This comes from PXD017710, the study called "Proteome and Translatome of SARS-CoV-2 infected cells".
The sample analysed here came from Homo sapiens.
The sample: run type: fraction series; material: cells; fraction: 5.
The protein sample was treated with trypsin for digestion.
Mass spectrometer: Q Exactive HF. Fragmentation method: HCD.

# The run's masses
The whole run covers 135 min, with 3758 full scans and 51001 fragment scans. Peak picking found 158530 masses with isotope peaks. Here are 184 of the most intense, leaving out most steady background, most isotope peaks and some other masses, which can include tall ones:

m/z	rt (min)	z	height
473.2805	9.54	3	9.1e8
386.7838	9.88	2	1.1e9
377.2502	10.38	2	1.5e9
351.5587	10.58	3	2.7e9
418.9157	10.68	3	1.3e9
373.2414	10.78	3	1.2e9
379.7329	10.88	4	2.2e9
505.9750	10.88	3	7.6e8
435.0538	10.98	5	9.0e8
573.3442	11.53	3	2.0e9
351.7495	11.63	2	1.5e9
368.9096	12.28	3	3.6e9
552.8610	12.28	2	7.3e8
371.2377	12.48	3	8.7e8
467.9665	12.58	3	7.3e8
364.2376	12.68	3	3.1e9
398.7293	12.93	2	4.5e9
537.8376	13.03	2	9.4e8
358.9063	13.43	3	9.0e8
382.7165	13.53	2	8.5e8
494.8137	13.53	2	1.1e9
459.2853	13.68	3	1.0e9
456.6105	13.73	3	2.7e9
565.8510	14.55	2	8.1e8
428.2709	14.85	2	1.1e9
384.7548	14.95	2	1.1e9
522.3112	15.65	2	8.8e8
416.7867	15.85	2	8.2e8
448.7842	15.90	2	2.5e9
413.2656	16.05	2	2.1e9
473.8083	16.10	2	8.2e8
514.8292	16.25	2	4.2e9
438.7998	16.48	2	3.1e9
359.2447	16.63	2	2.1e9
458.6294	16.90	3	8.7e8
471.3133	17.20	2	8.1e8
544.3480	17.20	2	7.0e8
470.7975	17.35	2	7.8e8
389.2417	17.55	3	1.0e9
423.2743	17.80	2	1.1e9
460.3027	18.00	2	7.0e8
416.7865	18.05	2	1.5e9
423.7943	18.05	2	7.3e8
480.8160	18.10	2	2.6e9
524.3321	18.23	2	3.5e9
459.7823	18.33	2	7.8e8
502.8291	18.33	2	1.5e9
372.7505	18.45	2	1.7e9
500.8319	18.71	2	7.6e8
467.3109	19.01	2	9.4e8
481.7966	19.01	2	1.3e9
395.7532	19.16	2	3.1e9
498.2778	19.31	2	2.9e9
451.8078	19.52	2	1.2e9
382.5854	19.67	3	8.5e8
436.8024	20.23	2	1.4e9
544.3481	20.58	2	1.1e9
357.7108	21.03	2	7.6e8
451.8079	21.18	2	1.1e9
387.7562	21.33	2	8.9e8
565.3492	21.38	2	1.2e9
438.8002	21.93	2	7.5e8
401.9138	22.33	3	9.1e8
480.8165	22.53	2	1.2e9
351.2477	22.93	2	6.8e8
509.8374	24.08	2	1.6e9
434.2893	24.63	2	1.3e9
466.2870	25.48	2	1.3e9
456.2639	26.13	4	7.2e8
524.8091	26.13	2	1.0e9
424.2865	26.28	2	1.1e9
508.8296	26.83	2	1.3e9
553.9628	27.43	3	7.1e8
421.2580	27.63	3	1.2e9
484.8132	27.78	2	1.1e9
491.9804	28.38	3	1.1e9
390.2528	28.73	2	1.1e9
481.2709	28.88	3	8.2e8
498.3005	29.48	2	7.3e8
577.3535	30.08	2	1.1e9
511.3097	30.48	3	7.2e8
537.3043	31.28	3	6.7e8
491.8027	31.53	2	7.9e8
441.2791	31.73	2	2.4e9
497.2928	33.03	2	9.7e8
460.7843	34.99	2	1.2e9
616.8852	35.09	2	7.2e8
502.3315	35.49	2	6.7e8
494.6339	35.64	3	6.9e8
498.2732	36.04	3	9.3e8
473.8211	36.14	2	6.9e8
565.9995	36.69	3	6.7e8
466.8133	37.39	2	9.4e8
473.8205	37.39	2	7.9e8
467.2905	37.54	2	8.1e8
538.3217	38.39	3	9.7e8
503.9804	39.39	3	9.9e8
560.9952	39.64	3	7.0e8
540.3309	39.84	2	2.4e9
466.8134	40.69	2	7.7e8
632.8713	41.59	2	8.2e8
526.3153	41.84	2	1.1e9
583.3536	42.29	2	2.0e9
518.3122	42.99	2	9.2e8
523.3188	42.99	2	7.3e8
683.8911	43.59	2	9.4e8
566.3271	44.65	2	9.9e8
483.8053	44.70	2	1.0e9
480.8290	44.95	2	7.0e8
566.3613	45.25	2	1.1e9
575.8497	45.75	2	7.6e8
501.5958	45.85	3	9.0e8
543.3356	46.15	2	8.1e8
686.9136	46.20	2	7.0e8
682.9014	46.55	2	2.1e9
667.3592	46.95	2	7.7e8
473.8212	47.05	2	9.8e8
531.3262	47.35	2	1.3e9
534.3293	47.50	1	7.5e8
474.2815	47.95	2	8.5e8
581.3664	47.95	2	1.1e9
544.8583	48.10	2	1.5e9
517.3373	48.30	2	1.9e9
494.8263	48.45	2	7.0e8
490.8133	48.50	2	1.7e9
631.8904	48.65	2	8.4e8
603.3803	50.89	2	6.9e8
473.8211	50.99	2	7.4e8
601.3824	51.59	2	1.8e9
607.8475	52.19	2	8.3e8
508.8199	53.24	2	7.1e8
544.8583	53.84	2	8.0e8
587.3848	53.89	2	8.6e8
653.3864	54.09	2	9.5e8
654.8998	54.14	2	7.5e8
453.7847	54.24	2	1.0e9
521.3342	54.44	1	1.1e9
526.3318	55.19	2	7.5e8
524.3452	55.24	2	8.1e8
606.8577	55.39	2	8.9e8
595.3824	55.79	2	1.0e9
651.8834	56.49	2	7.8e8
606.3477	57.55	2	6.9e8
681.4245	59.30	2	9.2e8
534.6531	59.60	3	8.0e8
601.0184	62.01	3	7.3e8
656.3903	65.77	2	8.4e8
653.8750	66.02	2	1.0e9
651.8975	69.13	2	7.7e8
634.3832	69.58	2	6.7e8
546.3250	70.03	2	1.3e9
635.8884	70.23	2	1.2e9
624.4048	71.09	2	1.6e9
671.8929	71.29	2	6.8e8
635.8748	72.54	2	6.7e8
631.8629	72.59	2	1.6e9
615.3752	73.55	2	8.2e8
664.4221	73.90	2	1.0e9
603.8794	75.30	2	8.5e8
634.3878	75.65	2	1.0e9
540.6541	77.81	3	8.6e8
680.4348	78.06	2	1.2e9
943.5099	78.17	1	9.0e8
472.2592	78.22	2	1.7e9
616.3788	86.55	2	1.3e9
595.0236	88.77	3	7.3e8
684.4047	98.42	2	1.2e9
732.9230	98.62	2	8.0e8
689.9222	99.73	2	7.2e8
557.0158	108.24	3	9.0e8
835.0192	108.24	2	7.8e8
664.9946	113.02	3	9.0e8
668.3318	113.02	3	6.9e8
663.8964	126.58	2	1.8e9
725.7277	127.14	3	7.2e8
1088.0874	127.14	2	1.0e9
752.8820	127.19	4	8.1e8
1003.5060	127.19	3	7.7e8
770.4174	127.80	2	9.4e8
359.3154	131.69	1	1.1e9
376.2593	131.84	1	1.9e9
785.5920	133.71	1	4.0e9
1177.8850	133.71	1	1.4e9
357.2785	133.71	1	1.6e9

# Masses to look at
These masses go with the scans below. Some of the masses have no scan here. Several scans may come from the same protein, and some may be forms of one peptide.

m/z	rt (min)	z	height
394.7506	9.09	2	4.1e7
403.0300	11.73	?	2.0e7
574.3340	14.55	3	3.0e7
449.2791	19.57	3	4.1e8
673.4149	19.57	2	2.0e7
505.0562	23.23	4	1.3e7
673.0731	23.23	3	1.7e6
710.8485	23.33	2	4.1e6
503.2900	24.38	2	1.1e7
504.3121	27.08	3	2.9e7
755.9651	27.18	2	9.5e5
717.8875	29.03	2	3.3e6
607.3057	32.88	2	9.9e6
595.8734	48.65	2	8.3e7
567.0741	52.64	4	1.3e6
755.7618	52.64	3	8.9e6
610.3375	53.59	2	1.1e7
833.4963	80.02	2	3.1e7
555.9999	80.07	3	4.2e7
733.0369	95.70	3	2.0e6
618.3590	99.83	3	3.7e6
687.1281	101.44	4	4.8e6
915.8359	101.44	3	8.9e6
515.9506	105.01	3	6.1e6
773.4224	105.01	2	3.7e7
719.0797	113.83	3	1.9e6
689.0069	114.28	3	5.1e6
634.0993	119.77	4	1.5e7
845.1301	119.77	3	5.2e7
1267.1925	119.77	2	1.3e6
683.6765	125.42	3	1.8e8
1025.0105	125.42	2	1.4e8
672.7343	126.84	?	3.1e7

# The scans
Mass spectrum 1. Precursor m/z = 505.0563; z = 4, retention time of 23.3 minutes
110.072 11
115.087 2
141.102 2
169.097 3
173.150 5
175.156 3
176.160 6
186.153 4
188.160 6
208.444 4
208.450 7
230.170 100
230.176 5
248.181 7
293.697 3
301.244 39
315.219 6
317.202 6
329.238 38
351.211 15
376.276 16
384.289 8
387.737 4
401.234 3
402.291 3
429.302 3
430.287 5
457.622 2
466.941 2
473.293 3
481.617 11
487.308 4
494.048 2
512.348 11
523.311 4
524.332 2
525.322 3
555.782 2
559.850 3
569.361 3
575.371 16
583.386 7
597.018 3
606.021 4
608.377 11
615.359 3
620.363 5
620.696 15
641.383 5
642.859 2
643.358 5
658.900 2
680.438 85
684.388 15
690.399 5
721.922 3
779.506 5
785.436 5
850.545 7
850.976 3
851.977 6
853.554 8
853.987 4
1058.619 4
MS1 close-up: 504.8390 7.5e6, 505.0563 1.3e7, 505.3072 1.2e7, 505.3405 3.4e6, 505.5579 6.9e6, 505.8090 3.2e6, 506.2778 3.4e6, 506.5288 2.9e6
Candidate sequences:
1. (+229.16)-SIRDTPAK(+229.16)N(+0.98)AQK(+229.16) (confidence 0.99)
Source protein: Nucleophosmin (NPM1, P06748)
Annotated peaks: 230.170 is intact tag, 293.697 is b3^2+, 317.202 is b1, 351.211 is b4^2+, 376.276 is y1, 402.291 is a2, 430.287 is b2, 481.617 is b9^3+, 487.308 is y2-17, 524.332 is y5^2+, 559.850 is y6^2+, 569.361 is b3-17, 575.371 is y3, 608.377 is y7^2+, 641.383 is int(PAK(+229.16)N(+0.98)), 658.900 is y8^2+, 684.388 is b4-17, 690.399 is y4, 721.922 is b9^2+, 785.436 is b5-17

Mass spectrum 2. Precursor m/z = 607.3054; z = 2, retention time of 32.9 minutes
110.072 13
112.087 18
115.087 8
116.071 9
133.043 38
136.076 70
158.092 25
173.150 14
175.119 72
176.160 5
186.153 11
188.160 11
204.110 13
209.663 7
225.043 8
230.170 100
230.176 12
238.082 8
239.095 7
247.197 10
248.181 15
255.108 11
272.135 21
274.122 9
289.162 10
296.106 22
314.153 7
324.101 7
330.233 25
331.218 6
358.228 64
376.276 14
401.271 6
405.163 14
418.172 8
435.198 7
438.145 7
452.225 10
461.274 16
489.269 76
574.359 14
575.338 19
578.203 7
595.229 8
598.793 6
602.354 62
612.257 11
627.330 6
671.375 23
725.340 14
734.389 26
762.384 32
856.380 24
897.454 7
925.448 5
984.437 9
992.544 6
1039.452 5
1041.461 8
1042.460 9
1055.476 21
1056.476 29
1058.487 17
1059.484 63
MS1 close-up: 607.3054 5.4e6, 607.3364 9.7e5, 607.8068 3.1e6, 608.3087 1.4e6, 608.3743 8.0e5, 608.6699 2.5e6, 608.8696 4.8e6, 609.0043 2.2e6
Candidate sequences:
1. (+229.16)-QMLC(+57.02)YNR (confidence 0.99)
Source protein: Mitochondrial-processing peptidase subunit beta (PMPCB, O75439)
Annotated peaks: 112.087 is imm(R-17), 133.043 is imm(C(cam)), 136.076 is imm(Y), 158.092 is y1-17, 175.119 is y1, 230.170 is intact tag, 272.135 is y2-17, 274.122 is int(LC(+57.02)), 289.162 is y2, 296.106 is int(C(+57.02)Y-28), 324.101 is int(C(+57.02)Y), 330.233 is a1, 358.228 is b1, 405.163 is int(MLC(+57.02)), 435.198 is y3-17, 438.145 is int(C(+57.02)YN), 452.225 is y3, 461.274 is a2, 489.269 is b2, 574.359 is a3, 595.229 is y4-17, 598.793 is precursor-17^2+, 602.354 is b3, 612.257 is y4, 725.340 is y5, 734.389 is a4, 762.384 is b4, 856.380 is y6, 897.454 is a5, 925.448 is b5

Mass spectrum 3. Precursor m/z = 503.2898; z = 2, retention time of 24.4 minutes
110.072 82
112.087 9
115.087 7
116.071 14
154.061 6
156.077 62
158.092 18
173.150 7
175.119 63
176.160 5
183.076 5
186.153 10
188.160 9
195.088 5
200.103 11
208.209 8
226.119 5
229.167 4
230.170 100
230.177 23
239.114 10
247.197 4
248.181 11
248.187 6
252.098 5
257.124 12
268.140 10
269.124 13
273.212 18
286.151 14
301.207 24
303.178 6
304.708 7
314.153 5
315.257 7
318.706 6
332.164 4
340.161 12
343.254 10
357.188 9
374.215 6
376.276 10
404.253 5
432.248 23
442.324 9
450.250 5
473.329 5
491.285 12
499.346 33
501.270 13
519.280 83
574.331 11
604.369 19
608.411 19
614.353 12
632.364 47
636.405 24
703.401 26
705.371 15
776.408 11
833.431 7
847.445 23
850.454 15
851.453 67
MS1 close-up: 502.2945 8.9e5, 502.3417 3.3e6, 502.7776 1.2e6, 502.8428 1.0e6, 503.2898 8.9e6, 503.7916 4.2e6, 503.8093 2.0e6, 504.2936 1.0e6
Candidate sequences:
1. (+229.16)-AMSIAQR (confidence 0.99)
Source protein: Condensin complex subunit 3 (NCAPG, Q9BPX3)
Annotated peaks: 112.087 is imm(R-17), 158.092 is y1-17, 175.119 is y1, 230.170 is intact tag, 273.212 is a1, 286.151 is y2-17, 301.207 is b1, 303.178 is y2, 314.153 is int(MSI-18), 332.164 is int(MSI), 357.188 is y3-17, 374.215 is y3, 404.253 is a2, 432.248 is b2, 491.285 is a3, 501.270 is b3-18, 519.280 is b3, 574.331 is y5, 604.369 is a4, 614.353 is b4-18, 632.364 is b4, 703.401 is b5, 705.371 is y6

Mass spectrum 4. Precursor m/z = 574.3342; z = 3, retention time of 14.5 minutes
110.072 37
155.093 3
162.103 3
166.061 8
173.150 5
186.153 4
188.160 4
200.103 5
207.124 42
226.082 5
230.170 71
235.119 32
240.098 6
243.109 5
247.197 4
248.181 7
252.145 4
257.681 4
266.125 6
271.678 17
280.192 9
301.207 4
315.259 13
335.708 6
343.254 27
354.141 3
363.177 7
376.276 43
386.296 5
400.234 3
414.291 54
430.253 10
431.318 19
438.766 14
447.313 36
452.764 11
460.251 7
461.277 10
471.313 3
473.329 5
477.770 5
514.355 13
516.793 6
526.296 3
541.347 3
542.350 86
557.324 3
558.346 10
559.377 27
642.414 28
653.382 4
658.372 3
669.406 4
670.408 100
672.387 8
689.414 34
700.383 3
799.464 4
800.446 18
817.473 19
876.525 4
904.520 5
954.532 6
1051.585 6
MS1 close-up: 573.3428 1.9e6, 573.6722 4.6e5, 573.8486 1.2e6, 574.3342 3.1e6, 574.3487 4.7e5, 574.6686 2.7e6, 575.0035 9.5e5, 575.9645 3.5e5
Candidate sequences:
1. (+229.16)-LAQQPHQNQAK(+229.16) (confidence 0.99)
Source protein: Condensin complex subunit 3 (NCAPG, Q9BPX3)
Annotated peaks: 110.072 is imm(H), 200.103 is int(AQ), 207.124 is int(PH-28), 230.170 is intact tag, 235.119 is int(PH), 243.109 is int(QN), 266.125 is int(HQ), 315.259 is a1, 343.254 is b1, 363.177 is int(QPH), 376.276 is y1, 386.296 is a2, 414.291 is b2, 447.313 is y2, 452.764 is b6^2+, 460.251 is y10^3+, 477.770 is y6^2+, 514.355 is a3, 516.793 is b7^2+, 526.296 is y7^2+, 542.350 is b3, 558.346 is y3-17, 642.414 is a4, 653.382 is b4-17, 670.408 is b4, 672.387 is y4-17, 689.414 is y4, 800.446 is y5-17, 817.473 is y5, 876.525 is a6, 904.520 is b6, 954.532 is y6, 1051.585 is y7

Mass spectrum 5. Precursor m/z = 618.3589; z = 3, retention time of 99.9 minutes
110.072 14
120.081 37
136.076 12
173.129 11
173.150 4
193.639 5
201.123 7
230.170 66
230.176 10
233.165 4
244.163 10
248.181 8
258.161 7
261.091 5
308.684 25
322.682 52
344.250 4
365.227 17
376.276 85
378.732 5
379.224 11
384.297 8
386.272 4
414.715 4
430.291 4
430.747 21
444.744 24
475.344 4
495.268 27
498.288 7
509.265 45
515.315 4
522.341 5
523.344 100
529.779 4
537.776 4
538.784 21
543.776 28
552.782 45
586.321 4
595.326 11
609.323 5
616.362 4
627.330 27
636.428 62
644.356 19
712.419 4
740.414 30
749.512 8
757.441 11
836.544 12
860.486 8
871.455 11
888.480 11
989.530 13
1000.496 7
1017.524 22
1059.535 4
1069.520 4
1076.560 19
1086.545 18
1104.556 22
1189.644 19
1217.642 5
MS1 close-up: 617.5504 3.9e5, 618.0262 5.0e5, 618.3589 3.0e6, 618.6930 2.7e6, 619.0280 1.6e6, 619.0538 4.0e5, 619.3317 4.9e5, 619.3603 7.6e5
Candidate sequences:
1. (+229.16)-REEIMESILFK(+229.16) (confidence 0.99)
Source protein: Ataxin-2 (ATXN2, Q99700)
Annotated peaks: 120.081 is imm(F), 173.129 is int(SI-28), 193.639 is b1^2+, 201.123 is int(SI), 230.170 is intact tag, 258.161 is b2^2+, 261.091 is int(ME), 322.682 is b3^2+, 376.276 is y1, 379.224 is b4^2+, 386.272 is b1, 444.744 is b5^2+, 498.288 is b2-17, 509.265 is b6^2+, 515.315 is b2, 523.344 is y2, 543.776 is b7-18^2+, 552.782 is b7^2+, 609.323 is b8^2+, 616.362 is a3, 627.330 is b3-17, 636.428 is y3, 644.356 is b3, 740.414 is b4-17, 749.512 is y4, 757.441 is b4, 836.544 is y5, 860.486 is a5, 871.455 is b5-17, 888.480 is b5, 989.530 is a6, 1000.496 is b6-17, 1017.524 is b6, 1076.560 is a7, 1086.545 is b7-18, 1104.556 is b7, 1189.644 is a8, 1217.642 is b8

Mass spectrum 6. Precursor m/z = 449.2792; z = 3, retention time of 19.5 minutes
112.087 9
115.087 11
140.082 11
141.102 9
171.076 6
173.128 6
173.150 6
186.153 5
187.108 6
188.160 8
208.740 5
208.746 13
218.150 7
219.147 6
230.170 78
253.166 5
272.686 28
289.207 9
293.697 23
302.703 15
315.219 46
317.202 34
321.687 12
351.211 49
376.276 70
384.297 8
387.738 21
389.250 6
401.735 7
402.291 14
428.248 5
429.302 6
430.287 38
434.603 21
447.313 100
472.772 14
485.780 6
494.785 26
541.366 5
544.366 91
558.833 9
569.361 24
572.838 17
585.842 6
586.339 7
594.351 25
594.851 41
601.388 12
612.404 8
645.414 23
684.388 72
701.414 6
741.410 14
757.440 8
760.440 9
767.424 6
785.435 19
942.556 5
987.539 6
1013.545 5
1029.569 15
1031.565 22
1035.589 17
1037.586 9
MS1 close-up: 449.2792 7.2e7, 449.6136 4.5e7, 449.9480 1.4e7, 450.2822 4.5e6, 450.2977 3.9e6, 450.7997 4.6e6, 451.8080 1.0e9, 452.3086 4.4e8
Relative to scan 1, this peptide measures about 671.38 Da lighter. Recurring here: scan 1's b1, b2, b3^2+, b4^2+ and y1. Moved by the same mass, divided by the ion's charge: that scan's y7^2+ to 272.686 (y3^2+ here).
Candidate sequences:
1. (+229.16)-SIRDTPAK(+229.16) (confidence 0.99)
Source protein: Nucleophosmin (NPM1, P06748)
Annotated peaks: 112.087 is imm(R-17), 230.170 is intact tag, 272.686 is y3^2+, 289.207 is a1, 293.697 is b3^2+, 317.202 is b1, 351.211 is b4^2+, 376.276 is y1, 401.735 is b5^2+, 402.291 is a2, 429.302 is y2-18, 430.287 is b2, 447.313 is y2, 485.780 is b7^2+, 544.366 is y3, 569.361 is b3-17, 645.414 is y4, 684.388 is b4-17, 701.414 is b4, 760.440 is y5, 785.435 is b5-17

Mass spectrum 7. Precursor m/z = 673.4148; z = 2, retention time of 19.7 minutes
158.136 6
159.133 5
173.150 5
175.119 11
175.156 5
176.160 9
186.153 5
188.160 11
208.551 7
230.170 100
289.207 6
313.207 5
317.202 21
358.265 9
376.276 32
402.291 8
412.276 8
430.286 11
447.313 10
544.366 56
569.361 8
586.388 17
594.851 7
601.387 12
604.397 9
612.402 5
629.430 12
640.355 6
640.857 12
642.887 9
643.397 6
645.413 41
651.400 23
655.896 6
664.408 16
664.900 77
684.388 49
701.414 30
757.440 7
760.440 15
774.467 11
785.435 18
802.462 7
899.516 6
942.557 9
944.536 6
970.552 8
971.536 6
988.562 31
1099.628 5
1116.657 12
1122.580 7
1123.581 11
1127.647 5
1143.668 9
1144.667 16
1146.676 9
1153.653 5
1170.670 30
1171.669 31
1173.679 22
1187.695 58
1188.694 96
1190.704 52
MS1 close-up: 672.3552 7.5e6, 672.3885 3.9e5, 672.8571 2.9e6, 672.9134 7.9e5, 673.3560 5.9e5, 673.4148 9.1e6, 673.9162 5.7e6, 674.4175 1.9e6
Same neutral mass as scan 6, in a different charge state and at about the same time. Shared peaks include scan 6's b1, b2, b4, y1, y2, y3, y4 and y5.
Candidate sequences:
1. (+229.16)-SIRDTPAK(+229.16) (confidence 0.99)
Source protein: Nucleophosmin (NPM1, P06748)
Annotated peaks: 230.170 is intact tag, 289.207 is a1, 317.202 is b1, 358.265 is y1-18, 376.276 is y1, 402.291 is a2, 412.276 is b2-18, 430.286 is b2, 447.313 is y2, 544.366 is y3, 569.361 is b3-17, 586.388 is b3, 645.413 is y4, 664.408 is precursor-18^2+, 664.900 is precursor-17^2+, 684.388 is b4-17, 701.414 is b4, 760.440 is y5, 774.467 is a5, 785.435 is b5-17, 802.462 is b5, 899.516 is b6, 942.557 is a7, 970.552 is b7

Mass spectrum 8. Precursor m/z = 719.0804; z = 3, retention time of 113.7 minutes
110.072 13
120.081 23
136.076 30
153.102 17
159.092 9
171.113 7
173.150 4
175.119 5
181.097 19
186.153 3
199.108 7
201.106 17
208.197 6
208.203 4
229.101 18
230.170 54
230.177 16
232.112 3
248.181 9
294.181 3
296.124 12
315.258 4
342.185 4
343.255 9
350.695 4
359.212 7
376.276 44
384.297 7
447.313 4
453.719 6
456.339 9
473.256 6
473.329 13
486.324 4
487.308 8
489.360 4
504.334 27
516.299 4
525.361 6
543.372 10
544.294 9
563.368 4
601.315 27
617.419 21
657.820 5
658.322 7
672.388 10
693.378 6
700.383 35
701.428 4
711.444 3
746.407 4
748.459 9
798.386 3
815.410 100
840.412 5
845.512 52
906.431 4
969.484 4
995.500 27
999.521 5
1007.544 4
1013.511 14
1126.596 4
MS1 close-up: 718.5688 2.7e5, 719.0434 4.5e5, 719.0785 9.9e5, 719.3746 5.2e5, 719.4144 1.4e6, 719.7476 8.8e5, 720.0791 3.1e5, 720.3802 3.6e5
Candidate sequences:
1. (+229.16)-ENAGVDPTLAIPMIQK(+229.16) (confidence 0.99)
Source protein: G-patch domain and KOW motifs-containing protein (GPKOW, Q92917)
Annotated peaks: 171.113 is int(PT-28), 181.097 is int(PT-18), 199.108 is int(PT), 201.106 is int(PM-28), 229.101 is int(PM), 230.170 is intact tag, 342.185 is int(IPM), 359.212 is b1, 376.276 is y1, 473.256 is b2, 486.324 is y2-18, 487.308 is y2-17, 504.334 is y2, 516.299 is a3, 544.294 is b3, 601.315 is b4, 617.419 is y3, 672.388 is a5, 700.383 is b5, 748.459 is y4, 798.386 is b6-17, 815.410 is b6, 845.512 is y5, 995.500 is b8-18, 1013.511 is b8, 1126.596 is b9

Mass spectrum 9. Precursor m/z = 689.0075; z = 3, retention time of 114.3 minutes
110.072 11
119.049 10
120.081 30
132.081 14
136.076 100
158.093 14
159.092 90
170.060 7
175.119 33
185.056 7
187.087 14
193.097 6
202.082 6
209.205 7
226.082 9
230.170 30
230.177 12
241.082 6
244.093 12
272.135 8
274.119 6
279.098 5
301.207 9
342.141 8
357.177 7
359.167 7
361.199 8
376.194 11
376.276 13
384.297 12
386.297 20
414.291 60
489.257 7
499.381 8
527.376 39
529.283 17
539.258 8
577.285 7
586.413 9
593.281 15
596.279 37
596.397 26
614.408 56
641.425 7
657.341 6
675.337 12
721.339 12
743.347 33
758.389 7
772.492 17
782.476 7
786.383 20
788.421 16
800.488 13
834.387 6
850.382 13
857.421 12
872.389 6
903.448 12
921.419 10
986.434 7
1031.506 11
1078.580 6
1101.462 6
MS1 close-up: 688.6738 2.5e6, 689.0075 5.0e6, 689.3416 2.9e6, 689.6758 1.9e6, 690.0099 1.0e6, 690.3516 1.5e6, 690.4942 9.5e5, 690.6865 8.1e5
Candidate sequences:
1. (+229.16)-M(+15.99)TDQEAIQDLWQWR (confidence 0.99)
Source protein: Nucleophosmin (NPM1, P06748)
Annotated peaks: 158.093 is y1-17, 159.092 is imm(W), 175.119 is y1, 230.170 is intact tag, 357.177 is int(IQD), 361.199 is y2, 489.257 is y3, 529.283 is b3-64, 593.281 is b3, 657.341 is b4-64, 675.337 is y4, 721.339 is b4, 786.383 is b5-64, 788.421 is y5, 850.382 is b5, 857.421 is b6-64, 903.448 is y6, 921.419 is b6, 1031.506 is y7

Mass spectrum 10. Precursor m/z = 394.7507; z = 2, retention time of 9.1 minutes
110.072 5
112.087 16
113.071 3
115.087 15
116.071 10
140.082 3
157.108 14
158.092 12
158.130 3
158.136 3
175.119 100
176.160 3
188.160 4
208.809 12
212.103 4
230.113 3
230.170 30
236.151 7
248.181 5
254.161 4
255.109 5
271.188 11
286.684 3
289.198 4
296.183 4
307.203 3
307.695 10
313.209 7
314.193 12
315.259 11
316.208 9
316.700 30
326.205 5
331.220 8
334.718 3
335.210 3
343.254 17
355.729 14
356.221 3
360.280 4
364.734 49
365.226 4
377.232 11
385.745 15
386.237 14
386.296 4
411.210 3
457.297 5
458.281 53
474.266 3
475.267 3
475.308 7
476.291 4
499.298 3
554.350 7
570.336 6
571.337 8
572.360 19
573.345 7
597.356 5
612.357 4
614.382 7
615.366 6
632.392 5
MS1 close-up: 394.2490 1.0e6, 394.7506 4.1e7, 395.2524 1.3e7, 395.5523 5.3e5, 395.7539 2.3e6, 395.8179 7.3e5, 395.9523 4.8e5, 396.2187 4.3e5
Candidate sequences: unknown

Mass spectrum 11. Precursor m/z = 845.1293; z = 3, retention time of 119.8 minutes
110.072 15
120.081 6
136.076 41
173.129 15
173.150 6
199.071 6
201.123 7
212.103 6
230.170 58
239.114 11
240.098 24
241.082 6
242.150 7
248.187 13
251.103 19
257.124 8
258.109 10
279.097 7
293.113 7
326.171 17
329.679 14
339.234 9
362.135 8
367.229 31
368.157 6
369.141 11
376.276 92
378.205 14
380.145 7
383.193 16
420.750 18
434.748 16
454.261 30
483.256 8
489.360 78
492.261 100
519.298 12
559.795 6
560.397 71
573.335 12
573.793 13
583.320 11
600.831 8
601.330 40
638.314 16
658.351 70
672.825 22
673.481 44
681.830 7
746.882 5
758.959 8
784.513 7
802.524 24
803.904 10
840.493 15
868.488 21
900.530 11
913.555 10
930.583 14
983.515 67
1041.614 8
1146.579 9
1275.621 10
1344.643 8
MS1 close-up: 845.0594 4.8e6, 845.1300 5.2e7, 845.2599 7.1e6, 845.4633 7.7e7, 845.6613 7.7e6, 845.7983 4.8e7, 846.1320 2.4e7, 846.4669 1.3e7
Candidate sequences:
1. (+229.16)-HSFGPLDYESLQQELALK(+229.16) (confidence 0.99)
Source protein: Isoform 3 of Glutaminase kidney isoform, mitochondrial (GLS, O94925-3)
Annotated peaks: 110.072 is imm(H), 120.081 is imm(F), 136.076 is imm(Y), 173.129 is int(SL-28), 201.123 is int(SL), 230.170 is intact tag, 240.098 is int(QE-18), 242.150 is int(LQ), 251.103 is int(DY-28), 257.124 is int(QQ), 258.109 is int(QE), 279.097 is int(DY), 293.113 is int(YE), 326.171 is int(PLD), 329.679 is b4^2+, 339.234 is a1, 362.135 is int(YES-18), 367.229 is b1, 376.276 is y1, 378.205 is b5^2+, 380.145 is int(YES), 383.193 is int(GPLD), 434.748 is b6^2+, 454.261 is b2, 483.256 is b7-18^2+, 489.360 is y2, 492.261 is b7^2+, 560.397 is y3, 573.335 is a3, 573.793 is b8^2+, 583.320 is b3-18, 601.330 is b3, 638.314 is b9^2+, 658.351 is b4, 672.825 is b10-18^2+, 673.481 is y4, 681.830 is b10^2+, 784.513 is y5-18, 802.524 is y5, 840.493 is a6, 868.488 is b6, 913.555 is y6-17, 930.583 is y6, 983.515 is b7, 1041.614 is y7-17, 1146.579 is b8, 1275.621 is b9, 1344.643 is b10-18

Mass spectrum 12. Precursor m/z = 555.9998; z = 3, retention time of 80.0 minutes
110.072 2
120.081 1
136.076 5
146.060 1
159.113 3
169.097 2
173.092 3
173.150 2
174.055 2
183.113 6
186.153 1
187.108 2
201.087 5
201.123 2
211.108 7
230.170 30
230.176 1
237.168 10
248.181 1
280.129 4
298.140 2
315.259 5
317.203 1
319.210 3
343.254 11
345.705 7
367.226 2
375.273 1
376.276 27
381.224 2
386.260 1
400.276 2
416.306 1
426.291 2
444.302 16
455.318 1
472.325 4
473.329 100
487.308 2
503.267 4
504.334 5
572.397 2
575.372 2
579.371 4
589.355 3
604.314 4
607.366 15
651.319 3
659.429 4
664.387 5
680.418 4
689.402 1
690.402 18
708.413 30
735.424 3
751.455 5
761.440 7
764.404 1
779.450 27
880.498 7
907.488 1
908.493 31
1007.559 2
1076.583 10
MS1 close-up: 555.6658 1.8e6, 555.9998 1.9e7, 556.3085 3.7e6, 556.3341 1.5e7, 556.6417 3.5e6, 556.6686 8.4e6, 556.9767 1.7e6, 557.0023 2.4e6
Candidate sequences:
1. (+229.16)-LTYTAEVSVPK(+229.16) (confidence 0.99)
Source protein: Leukotriene A-4 hydrolase (LTA4H, P09960)
Annotated peaks: 136.076 is imm(Y), 159.113 is int(VS-28), 169.097 is int(VS-18), 173.092 is int(TA), 187.108 is int(VS), 201.087 is int(AE), 230.170 is intact tag, 237.168 is y2^2+, 315.259 is a1, 343.254 is b1, 376.276 is y1, 416.306 is a2, 426.291 is b2-18, 444.302 is b2, 455.318 is y2-18, 473.329 is y2, 572.397 is y3, 579.371 is a3, 589.355 is b3-18, 607.366 is b3, 659.429 is y4, 680.418 is a4, 690.402 is b4-18, 708.413 is b4, 751.455 is a5, 761.440 is b5-18, 779.450 is b5, 880.498 is a6, 908.493 is b6, 1007.559 is b7, 1076.583 is b8-18

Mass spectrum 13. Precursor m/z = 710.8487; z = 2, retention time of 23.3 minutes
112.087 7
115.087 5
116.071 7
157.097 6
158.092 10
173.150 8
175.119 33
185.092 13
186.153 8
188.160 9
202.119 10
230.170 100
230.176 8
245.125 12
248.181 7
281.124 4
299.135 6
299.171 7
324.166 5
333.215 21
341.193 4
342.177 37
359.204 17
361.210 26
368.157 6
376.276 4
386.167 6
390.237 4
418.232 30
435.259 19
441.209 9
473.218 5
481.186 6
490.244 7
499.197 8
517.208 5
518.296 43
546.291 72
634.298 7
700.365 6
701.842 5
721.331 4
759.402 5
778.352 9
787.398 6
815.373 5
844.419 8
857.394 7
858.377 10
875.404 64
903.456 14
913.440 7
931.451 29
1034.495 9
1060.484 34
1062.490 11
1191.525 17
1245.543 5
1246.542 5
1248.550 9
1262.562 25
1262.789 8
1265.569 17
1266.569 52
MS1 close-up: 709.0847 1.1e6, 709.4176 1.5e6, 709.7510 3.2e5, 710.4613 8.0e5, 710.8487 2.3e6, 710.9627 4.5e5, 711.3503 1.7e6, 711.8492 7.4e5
Candidate sequences:
1. (+229.16)-MGQPGSGSMPSR (confidence 0.99)
Source protein: Ataxin-2 (ATXN2, Q99700)
Annotated peaks: 112.087 is imm(R-17), 157.097 is int(PS-28), 158.092 is y1-17, 175.119 is y1, 185.092 is int(PS), 230.170 is intact tag, 245.125 is y2-17, 299.135 is int(PGSG), 333.215 is a1, 341.193 is y3-18, 342.177 is y3-17, 359.204 is y3, 361.210 is b1, 386.167 is int(PGSGS), 390.237 is a2, 418.232 is b2, 473.218 is y4-17, 490.244 is y4, 517.208 is int(PGSGSM), 518.296 is a3, 546.291 is b3, 634.298 is y6, 700.365 is b5, 701.842 is precursor-18^2+, 721.331 is y7, 759.402 is a6, 778.352 is y8, 787.398 is b6, 844.419 is b7, 857.394 is y9-18, 858.377 is y9-17, 875.404 is y9, 903.456 is a8, 913.440 is b8-18, 931.451 is b8, 1034.495 is a9, 1060.484 is y11, 1062.490 is b9

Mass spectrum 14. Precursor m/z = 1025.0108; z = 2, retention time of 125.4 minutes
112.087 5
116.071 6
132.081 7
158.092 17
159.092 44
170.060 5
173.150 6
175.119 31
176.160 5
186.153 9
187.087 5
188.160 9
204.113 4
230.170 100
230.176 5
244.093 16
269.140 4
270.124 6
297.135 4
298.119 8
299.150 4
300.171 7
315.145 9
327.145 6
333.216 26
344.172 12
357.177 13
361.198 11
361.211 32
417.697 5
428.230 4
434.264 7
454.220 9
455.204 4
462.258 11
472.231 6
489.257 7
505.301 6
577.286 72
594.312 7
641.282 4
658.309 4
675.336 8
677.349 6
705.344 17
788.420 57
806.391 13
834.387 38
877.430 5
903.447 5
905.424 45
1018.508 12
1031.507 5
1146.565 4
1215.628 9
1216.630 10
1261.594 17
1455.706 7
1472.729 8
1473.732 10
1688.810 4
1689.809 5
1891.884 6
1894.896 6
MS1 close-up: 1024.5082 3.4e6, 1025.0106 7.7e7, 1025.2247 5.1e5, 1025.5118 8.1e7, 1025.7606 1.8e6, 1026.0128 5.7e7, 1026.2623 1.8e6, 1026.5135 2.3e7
Against scan 9, the neutral mass is about 15.99 Da lighter. Shared peaks include that scan's y1, y2, y3, y4, y5, y6 and y7. Moved by the same mass: that scan's b3 to 577.286, b4 to 705.344, b5 to 834.387, b6 to 905.424.
Candidate sequences:
1. (+229.16)-MTDQEAIQDLWQWR (confidence 0.99)
Source protein: Nucleophosmin (NPM1, P06748)
Annotated peaks: 112.087 is imm(R-17), 158.092 is y1-17, 159.092 is imm(W), 175.119 is y1, 230.170 is intact tag, 244.093 is int(DQ), 300.171 is int(LW), 315.145 is int(WQ), 333.216 is a1, 344.172 is y2-17, 357.177 is int(IQD), 361.198 is y2, 361.211 is b1, 428.230 is int(LWQ), 434.264 is a2, 462.258 is b2, 472.231 is y3-17, 489.257 is y3, 577.286 is b3, 658.309 is y4-17, 675.336 is y4, 677.349 is a4, 705.344 is b4, 788.420 is y5, 806.391 is a5, 834.387 is b5, 877.430 is a6, 903.447 is y6, 905.424 is b6, 1018.508 is b7, 1031.507 is y7, 1146.565 is b8, 1215.628 is y9, 1216.630 is y9 13C, 1261.594 is b9, 1455.706 is y11-17, 1472.729 is y11, 1473.732 is y11 13C, 1688.810 is b12, 1689.809 is b12 13C

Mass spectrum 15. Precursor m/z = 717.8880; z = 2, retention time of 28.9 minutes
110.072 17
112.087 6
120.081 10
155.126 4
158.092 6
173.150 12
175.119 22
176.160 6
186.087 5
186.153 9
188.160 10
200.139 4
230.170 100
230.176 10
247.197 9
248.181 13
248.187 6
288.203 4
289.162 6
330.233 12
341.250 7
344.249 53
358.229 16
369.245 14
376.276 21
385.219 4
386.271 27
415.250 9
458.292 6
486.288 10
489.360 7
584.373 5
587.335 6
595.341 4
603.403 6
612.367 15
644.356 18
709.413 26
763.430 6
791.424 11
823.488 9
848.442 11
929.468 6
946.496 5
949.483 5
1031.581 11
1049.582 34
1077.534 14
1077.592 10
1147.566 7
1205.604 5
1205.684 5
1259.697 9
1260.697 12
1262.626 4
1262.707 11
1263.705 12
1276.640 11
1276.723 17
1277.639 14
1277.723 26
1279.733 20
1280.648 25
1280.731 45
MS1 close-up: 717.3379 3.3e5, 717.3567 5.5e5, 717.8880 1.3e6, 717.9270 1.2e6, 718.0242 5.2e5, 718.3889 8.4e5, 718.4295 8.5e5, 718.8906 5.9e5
Candidate sequences:
1. (+229.16)-QGATGFGQGNIR (confidence 0.99)
Source protein: 4-hydroxyphenylpyruvate dioxygenase-like protein (HPDL, Q96IR7)
Annotated peaks: 112.087 is imm(R-17), 120.081 is imm(F), 158.092 is y1-17, 175.119 is y1, 230.170 is intact tag, 288.203 is y2, 330.233 is a1, 358.229 is b1, 385.219 is y3-17, 415.250 is b2, 458.292 is a3, 486.288 is b3, 587.335 is b4, 644.356 is b5, 763.430 is a6, 791.424 is b6, 848.442 is b7, 949.483 is y9, 1077.534 is y11, 1147.566 is b10

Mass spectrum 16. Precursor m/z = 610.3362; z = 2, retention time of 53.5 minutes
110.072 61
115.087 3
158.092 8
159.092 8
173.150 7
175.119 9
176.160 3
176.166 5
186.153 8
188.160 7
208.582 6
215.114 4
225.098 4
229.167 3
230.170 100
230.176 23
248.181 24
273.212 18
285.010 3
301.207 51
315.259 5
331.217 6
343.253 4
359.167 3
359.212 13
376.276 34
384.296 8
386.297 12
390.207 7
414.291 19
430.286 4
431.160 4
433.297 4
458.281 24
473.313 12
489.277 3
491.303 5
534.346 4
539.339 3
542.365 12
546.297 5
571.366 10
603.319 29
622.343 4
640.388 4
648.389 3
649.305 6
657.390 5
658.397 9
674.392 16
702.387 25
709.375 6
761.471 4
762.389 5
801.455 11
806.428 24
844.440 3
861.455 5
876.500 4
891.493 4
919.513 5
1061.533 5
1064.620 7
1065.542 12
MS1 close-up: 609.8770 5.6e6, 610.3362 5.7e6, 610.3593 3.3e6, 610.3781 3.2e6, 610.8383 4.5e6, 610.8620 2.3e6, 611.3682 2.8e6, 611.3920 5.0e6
Candidate sequences:
1. (+229.16)-EVISWGSGR (confidence 0.99)
Source protein: Ataxin-2 (ATXN2, Q99700)
Annotated peaks: 158.092 is y1-17, 159.092 is imm(W), 175.119 is y1, 215.114 is y2-17, 230.170 is intact tag, 331.217 is a1, 359.167 is y4-17, 359.212 is b1, 430.286 is a2, 458.281 is b2, 571.366 is b3, 640.388 is b4-18, 649.305 is y6, 658.397 is b4, 762.389 is y7, 861.455 is y8

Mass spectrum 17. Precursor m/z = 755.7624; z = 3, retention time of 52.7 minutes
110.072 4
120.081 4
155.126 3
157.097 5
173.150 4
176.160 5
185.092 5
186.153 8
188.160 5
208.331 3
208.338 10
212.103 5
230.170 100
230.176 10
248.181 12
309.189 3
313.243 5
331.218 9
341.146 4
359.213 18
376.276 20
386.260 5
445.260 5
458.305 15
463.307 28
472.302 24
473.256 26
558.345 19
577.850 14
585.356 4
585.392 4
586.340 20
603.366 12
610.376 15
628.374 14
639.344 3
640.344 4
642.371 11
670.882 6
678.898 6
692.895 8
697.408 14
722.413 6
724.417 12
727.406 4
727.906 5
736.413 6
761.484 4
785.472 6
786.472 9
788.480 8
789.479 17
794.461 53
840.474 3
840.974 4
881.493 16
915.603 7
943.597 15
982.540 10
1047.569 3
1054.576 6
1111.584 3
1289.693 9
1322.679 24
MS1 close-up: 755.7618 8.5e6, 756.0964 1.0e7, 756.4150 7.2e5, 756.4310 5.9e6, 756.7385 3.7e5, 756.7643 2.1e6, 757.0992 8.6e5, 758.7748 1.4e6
Candidate sequences:
1. (+229.16)-ENIK(+229.16)PNETSPSFSK(+229.16) (confidence 0.99)
Source protein: Ataxin-2 (ATXN2, Q99700)
Annotated peaks: 120.081 is imm(F), 157.097 is int(SP-28), 185.092 is int(SP), 212.103 is int(PN), 230.170 is intact tag, 331.218 is a1, 341.146 is int(PNE), 359.213 is b1, 376.276 is y1, 445.260 is a2, 463.307 is y2, 472.302 is b4^2+, 473.256 is b2, 558.345 is a3, 577.850 is b6^2+, 585.392 is int(NIK(+229.16)), 586.340 is b3, 610.376 is y3, 642.371 is b7^2+, 692.895 is b8^2+, 697.408 is y4, 727.406 is b9-18^2+, 727.906 is b9-18^2+ 13C, 736.413 is b9^2+, 794.461 is y5, 840.474 is y11^2+, 840.974 is y11^2+ 13C, 881.493 is y6, 915.603 is a4, 943.597 is b4, 982.540 is y7, 1111.584 is y8, 1322.679 is y10

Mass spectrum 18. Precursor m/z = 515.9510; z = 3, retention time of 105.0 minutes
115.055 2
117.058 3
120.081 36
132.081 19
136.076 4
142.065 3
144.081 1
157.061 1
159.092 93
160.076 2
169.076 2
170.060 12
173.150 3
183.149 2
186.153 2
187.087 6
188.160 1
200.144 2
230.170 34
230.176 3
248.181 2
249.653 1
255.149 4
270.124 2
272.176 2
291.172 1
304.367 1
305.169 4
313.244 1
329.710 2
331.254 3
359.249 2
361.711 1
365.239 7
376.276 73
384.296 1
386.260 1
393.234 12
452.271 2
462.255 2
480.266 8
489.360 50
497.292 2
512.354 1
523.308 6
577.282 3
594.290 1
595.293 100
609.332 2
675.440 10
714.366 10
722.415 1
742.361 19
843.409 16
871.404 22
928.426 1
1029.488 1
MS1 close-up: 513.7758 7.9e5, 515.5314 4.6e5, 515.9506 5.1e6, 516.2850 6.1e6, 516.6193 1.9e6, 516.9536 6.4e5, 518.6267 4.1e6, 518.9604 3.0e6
Candidate sequences:
1. (+229.16)-YSDFEWLK(+229.16) (confidence 0.99)
Source protein: Sorting nexin-12 (SNX12, Q9UMY4)
Annotated peaks: 120.081 is imm(F), 136.076 is imm(Y), 159.092 is imm(W), 230.170 is intact tag, 329.710 is y3-17^2+, 359.249 is y1-17, 365.239 is a1, 376.276 is y1, 393.234 is b1, 452.271 is a2, 462.255 is b2-18, 480.266 is b2, 489.360 is y2, 577.282 is b3-18, 595.293 is b3, 675.440 is y3, 714.366 is a4, 742.361 is b4, 843.409 is a5, 871.404 is b5

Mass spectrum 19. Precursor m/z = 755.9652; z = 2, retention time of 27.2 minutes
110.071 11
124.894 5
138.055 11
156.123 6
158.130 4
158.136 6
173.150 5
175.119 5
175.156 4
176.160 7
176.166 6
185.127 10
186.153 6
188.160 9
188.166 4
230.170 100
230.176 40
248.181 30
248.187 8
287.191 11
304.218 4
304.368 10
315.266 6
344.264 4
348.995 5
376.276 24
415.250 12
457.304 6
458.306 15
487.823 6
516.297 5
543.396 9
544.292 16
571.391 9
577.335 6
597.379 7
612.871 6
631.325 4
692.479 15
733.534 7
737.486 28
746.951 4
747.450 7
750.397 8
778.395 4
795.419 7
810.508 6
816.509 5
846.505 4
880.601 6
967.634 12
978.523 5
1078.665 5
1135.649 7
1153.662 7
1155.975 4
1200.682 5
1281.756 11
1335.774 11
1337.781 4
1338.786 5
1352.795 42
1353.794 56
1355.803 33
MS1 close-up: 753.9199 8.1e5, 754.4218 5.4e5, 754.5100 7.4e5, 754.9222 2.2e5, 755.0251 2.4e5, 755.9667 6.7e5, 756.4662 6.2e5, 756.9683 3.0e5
Candidate sequences:
1. (+229.16)-GQESFK(+229.16)K(+229.16) (confidence 0.99)
Source protein: Nucleophosmin (NPM1, P06748)
Annotated peaks: 230.170 is intact tag, 287.191 is b1, 376.276 is y1, 415.250 is b2, 516.297 is a3, 544.292 is b3, 612.871 is y6^2+, 631.325 is b4, 733.534 is y2, 746.951 is precursor-18^2+, 747.450 is precursor-17^2+, 750.397 is a5, 778.395 is b5, 880.601 is y3, 967.634 is y4, 1078.665 is y5-18, 1135.649 is b6

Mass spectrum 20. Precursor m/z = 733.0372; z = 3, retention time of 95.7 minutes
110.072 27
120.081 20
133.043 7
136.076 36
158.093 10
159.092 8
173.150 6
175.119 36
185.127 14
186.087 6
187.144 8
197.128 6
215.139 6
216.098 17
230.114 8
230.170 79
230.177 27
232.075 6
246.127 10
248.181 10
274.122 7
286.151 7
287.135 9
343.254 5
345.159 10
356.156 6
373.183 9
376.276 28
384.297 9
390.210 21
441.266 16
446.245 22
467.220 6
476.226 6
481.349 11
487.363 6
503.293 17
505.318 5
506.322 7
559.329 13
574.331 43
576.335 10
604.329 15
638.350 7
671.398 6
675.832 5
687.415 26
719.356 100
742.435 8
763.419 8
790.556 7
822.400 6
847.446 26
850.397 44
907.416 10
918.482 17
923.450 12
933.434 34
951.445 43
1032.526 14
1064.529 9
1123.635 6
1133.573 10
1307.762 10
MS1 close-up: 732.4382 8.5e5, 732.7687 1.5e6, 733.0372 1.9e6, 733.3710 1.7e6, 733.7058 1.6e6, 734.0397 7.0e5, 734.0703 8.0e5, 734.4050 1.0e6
Candidate sequences:
1. (+229.16)-PNYDMTLTNAC(+57.02)IALSQR (confidence 0.99)
Source protein: Leukotriene A-4 hydrolase (LTA4H, P09960)
Annotated peaks: 133.043 is imm(C(cam)), 136.076 is imm(Y), 158.093 is y1-17, 175.119 is y1, 185.127 is int(IA), 186.087 is int(NA), 187.144 is int(TL-28), 197.128 is int(TL-18), 215.139 is int(TL), 216.098 is int(TN), 230.170 is intact tag, 232.075 is int(AC(+57.02)), 246.127 is int(C(+57.02)I-28), 274.122 is int(C(+57.02)I), 286.151 is y2-17, 287.135 is int(TNA), 345.159 is int(AC(+57.02)I), 373.183 is y3-17, 390.210 is y3, 441.266 is b2, 503.293 is y4, 574.331 is y5, 576.335 is a3, 604.329 is b3, 687.415 is y6, 719.356 is b4, 822.400 is a5, 847.446 is y7, 850.397 is b5, 918.482 is y8, 923.450 is a6, 933.434 is b6-18, 951.445 is b6, 1032.526 is y9, 1064.529 is b7, 1133.573 is y10

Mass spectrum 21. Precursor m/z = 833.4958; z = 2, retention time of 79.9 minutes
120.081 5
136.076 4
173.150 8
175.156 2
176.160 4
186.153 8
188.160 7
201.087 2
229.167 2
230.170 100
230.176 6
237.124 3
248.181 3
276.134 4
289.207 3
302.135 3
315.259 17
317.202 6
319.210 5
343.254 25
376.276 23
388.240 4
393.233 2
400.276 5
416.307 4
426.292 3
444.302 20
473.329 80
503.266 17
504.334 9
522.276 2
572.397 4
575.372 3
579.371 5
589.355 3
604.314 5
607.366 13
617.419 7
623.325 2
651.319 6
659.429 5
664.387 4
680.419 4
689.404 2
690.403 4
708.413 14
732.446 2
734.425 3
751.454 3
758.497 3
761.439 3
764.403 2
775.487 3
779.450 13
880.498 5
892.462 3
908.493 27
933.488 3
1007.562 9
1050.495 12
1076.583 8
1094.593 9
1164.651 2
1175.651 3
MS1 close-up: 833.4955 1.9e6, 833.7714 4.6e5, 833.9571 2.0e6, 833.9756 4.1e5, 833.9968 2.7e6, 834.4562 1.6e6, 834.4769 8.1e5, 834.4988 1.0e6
Same neutral mass as scan 12, in a different charge state and at about the same time. Recurring here: scan 12's b4, b5, b6, b7, y1, y2, y3 and y4.
Candidate sequences:
1. (+229.16)-LTYTAEVSVPK(+229.16) (confidence 0.99)
Source protein: Leukotriene A-4 hydrolase (LTA4H, P09960)
Annotated peaks: 136.076 is imm(Y), 201.087 is int(AE), 230.170 is intact tag, 302.135 is int(TAE), 315.259 is a1, 343.254 is b1, 376.276 is y1, 416.307 is a2, 426.292 is b2-18, 444.302 is b2, 473.329 is y2, 572.397 is y3, 579.371 is a3, 589.355 is b3-18, 607.366 is b3, 659.429 is y4, 680.419 is a4, 690.403 is b4-18, 708.413 is b4, 751.454 is a5, 758.497 is y5, 761.439 is b5-18, 779.450 is b5, 880.498 is a6, 908.493 is b6, 1007.562 is b7, 1076.583 is b8-18, 1094.593 is b8, 1175.651 is b9-18

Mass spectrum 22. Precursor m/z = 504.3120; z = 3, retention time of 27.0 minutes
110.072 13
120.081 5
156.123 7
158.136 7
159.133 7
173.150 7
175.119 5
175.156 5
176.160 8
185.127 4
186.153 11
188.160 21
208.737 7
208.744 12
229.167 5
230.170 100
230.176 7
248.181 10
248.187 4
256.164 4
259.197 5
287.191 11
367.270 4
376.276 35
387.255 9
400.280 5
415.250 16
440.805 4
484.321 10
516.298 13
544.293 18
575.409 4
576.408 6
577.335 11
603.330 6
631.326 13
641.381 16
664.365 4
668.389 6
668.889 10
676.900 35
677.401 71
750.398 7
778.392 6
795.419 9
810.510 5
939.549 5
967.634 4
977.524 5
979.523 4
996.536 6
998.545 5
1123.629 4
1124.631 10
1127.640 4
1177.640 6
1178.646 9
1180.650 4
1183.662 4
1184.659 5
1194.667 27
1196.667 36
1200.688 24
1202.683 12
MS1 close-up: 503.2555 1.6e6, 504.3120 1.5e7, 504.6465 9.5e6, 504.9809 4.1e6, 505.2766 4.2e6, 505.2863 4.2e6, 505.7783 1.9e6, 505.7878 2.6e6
The same neutral mass as scan 19, in a different charge state and at about the same time. Recurring here: that scan's b1, b2, b3, b4, b5, y1 and y4.
Candidate sequences:
1. (+229.16)-GQESFK(+229.16)K(+229.16) (confidence 0.99)
Source protein: Nucleophosmin (NPM1, P06748)
Annotated peaks: 120.081 is imm(F), 230.170 is intact tag, 259.197 is a1, 287.191 is b1, 367.270 is y2^2+, 376.276 is y1, 387.255 is a2, 415.250 is b2, 440.805 is y3^2+, 484.321 is y4^2+, 516.298 is a3, 544.293 is b3, 603.330 is a4, 631.326 is b4, 750.398 is a5, 778.392 is b5, 967.634 is y4

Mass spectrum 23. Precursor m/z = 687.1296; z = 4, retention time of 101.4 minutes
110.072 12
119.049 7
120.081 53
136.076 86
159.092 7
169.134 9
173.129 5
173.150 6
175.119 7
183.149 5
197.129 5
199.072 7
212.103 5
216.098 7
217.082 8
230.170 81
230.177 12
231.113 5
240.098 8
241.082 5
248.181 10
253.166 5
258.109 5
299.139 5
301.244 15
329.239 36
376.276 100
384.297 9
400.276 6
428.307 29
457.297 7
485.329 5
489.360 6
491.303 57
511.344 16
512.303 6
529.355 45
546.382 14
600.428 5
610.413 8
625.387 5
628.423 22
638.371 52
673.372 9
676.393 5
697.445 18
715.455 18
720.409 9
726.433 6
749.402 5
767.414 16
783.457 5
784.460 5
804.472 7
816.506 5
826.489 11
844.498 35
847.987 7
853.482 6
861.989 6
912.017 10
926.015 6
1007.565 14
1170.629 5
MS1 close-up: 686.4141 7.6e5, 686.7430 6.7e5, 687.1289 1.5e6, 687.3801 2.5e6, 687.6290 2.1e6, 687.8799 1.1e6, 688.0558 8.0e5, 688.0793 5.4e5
Candidate sequences:
1. (+229.16)-VVTVSEYYLRPVSQQEFDK(+229.16) (confidence 0.99)
Source protein: G-patch domain and KOW motifs-containing protein (GPKOW, Q92917)
Annotated peaks: 120.081 is imm(F), 136.076 is imm(Y), 169.134 is int(PV-28), 197.129 is int(PV), 199.072 is int(SE-18), 216.098 is int(SQ), 217.082 is int(SE), 230.170 is intact tag, 240.098 is int(QE-18), 258.109 is int(QE), 301.244 is a1, 329.239 is b1, 376.276 is y1, 428.307 is b2, 491.303 is y2, 511.344 is b3-18, 529.355 is b3, 600.428 is a4, 610.413 is b4-18, 628.423 is b4, 638.371 is y3, 697.445 is b5-18, 715.455 is b5, 720.409 is b10^2+, 749.402 is y4-18, 767.414 is y4, 816.506 is a6, 826.489 is b6-18, 844.498 is b6, 861.989 is b13^2+, 926.015 is b14^2+, 1007.565 is b7, 1170.629 is b8

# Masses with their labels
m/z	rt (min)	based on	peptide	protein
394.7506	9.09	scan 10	unknown	-
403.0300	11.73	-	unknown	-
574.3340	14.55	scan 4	(+229.16)-LAQQPHQNQAK(+229.16)	NCAPG
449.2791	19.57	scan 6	(+229.16)-SIRDTPAK(+229.16)	NPM1
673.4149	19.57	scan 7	(+229.16)-SIRDTPAK(+229.16)	NPM1
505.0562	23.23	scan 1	(+229.16)-SIRDTPAK(+229.16)N(+0.98)AQK(+229.16)	NPM1
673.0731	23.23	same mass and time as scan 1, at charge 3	(+229.16)-SIRDTPAK(+229.16)N(+0.98)AQK(+229.16)	NPM1
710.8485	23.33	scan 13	(+229.16)-MGQPGSGSMPSR	ATXN2
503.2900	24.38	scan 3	(+229.16)-AMSIAQR	NCAPG
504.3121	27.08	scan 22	(+229.16)-GQESFK(+229.16)K(+229.16)	NPM1
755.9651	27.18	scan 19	(+229.16)-GQESFK(+229.16)K(+229.16)	NPM1
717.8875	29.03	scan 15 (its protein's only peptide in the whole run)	(+229.16)-QGATGFGQGNIR	HPDL (rests on one peptide)
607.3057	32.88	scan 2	(+229.16)-QMLC(+57.02)YNR	PMPCB
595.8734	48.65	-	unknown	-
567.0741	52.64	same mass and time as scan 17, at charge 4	(+229.16)-ENIK(+229.16)PNETSPSFSK(+229.16)	ATXN2
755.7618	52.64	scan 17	(+229.16)-ENIK(+229.16)PNETSPSFSK(+229.16)	ATXN2
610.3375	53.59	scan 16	(+229.16)-EVISWGSGR	ATXN2
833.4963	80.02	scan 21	(+229.16)-LTYTAEVSVPK(+229.16)	LTA4H
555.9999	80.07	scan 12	(+229.16)-LTYTAEVSVPK(+229.16)	LTA4H
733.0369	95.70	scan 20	(+229.16)-PNYDMTLTNAC(+57.02)IALSQR	LTA4H
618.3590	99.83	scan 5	(+229.16)-REEIMESILFK(+229.16)	ATXN2
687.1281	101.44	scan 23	(+229.16)-VVTVSEYYLRPVSQQEFDK(+229.16)	GPKOW
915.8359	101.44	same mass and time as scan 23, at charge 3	(+229.16)-VVTVSEYYLRPVSQQEFDK(+229.16)	GPKOW
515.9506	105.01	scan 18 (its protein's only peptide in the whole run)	(+229.16)-YSDFEWLK(+229.16)	SNX12 (rests on one peptide)
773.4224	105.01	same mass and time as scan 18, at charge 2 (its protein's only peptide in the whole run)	(+229.16)-YSDFEWLK(+229.16)	SNX12 (rests on one peptide)
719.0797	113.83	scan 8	(+229.16)-ENAGVDPTLAIPMIQK(+229.16)	GPKOW
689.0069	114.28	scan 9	(+229.16)-M(+15.99)TDQEAIQDLWQWR	NPM1
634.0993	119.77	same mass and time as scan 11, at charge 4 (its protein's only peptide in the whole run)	(+229.16)-HSFGPLDYESLQQELALK(+229.16)	GLS (rests on one peptide)
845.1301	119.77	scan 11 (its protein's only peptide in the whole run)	(+229.16)-HSFGPLDYESLQQELALK(+229.16)	GLS (rests on one peptide)
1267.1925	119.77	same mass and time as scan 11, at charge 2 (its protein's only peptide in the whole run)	(+229.16)-HSFGPLDYESLQQELALK(+229.16)	GLS (rests on one peptide)
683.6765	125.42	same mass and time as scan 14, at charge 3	(+229.16)-MTDQEAIQDLWQWR	NPM1
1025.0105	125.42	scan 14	(+229.16)-MTDQEAIQDLWQWR	NPM1
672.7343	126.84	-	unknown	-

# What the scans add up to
- Scans 1, 6, 7, 9, 14, 19 and 22: 4 peptides of Nucleophosmin (NPM1, P06748). These scans cover residues 195-206, 224-230 and 278-291 of its 294 residues.
- Scans 3 and 4: 2 peptides of Condensin complex subunit 3 (NCAPG, Q9BPX3). These scans cover residues 16-26 and 240-246 of its 1015 residues.
- Scans 5, 13, 16 and 17: 4 peptides of Ataxin-2 (ATXN2, Q99700). These scans cover residues 321-331, 502-510, 516-527 and 764-777 of its 1313 residues.
- Scans 8 and 23: 2 peptides of G-patch domain and KOW motifs-containing protein (GPKOW, Q92917). These scans cover residues 120-135 and 281-299 of its 476 residues.
- Scans 12, 20 and 21: 2 peptides of Leukotriene A-4 hydrolase (LTA4H, P09960). These scans cover residues 155-165 and 459-475 of its 611 residues.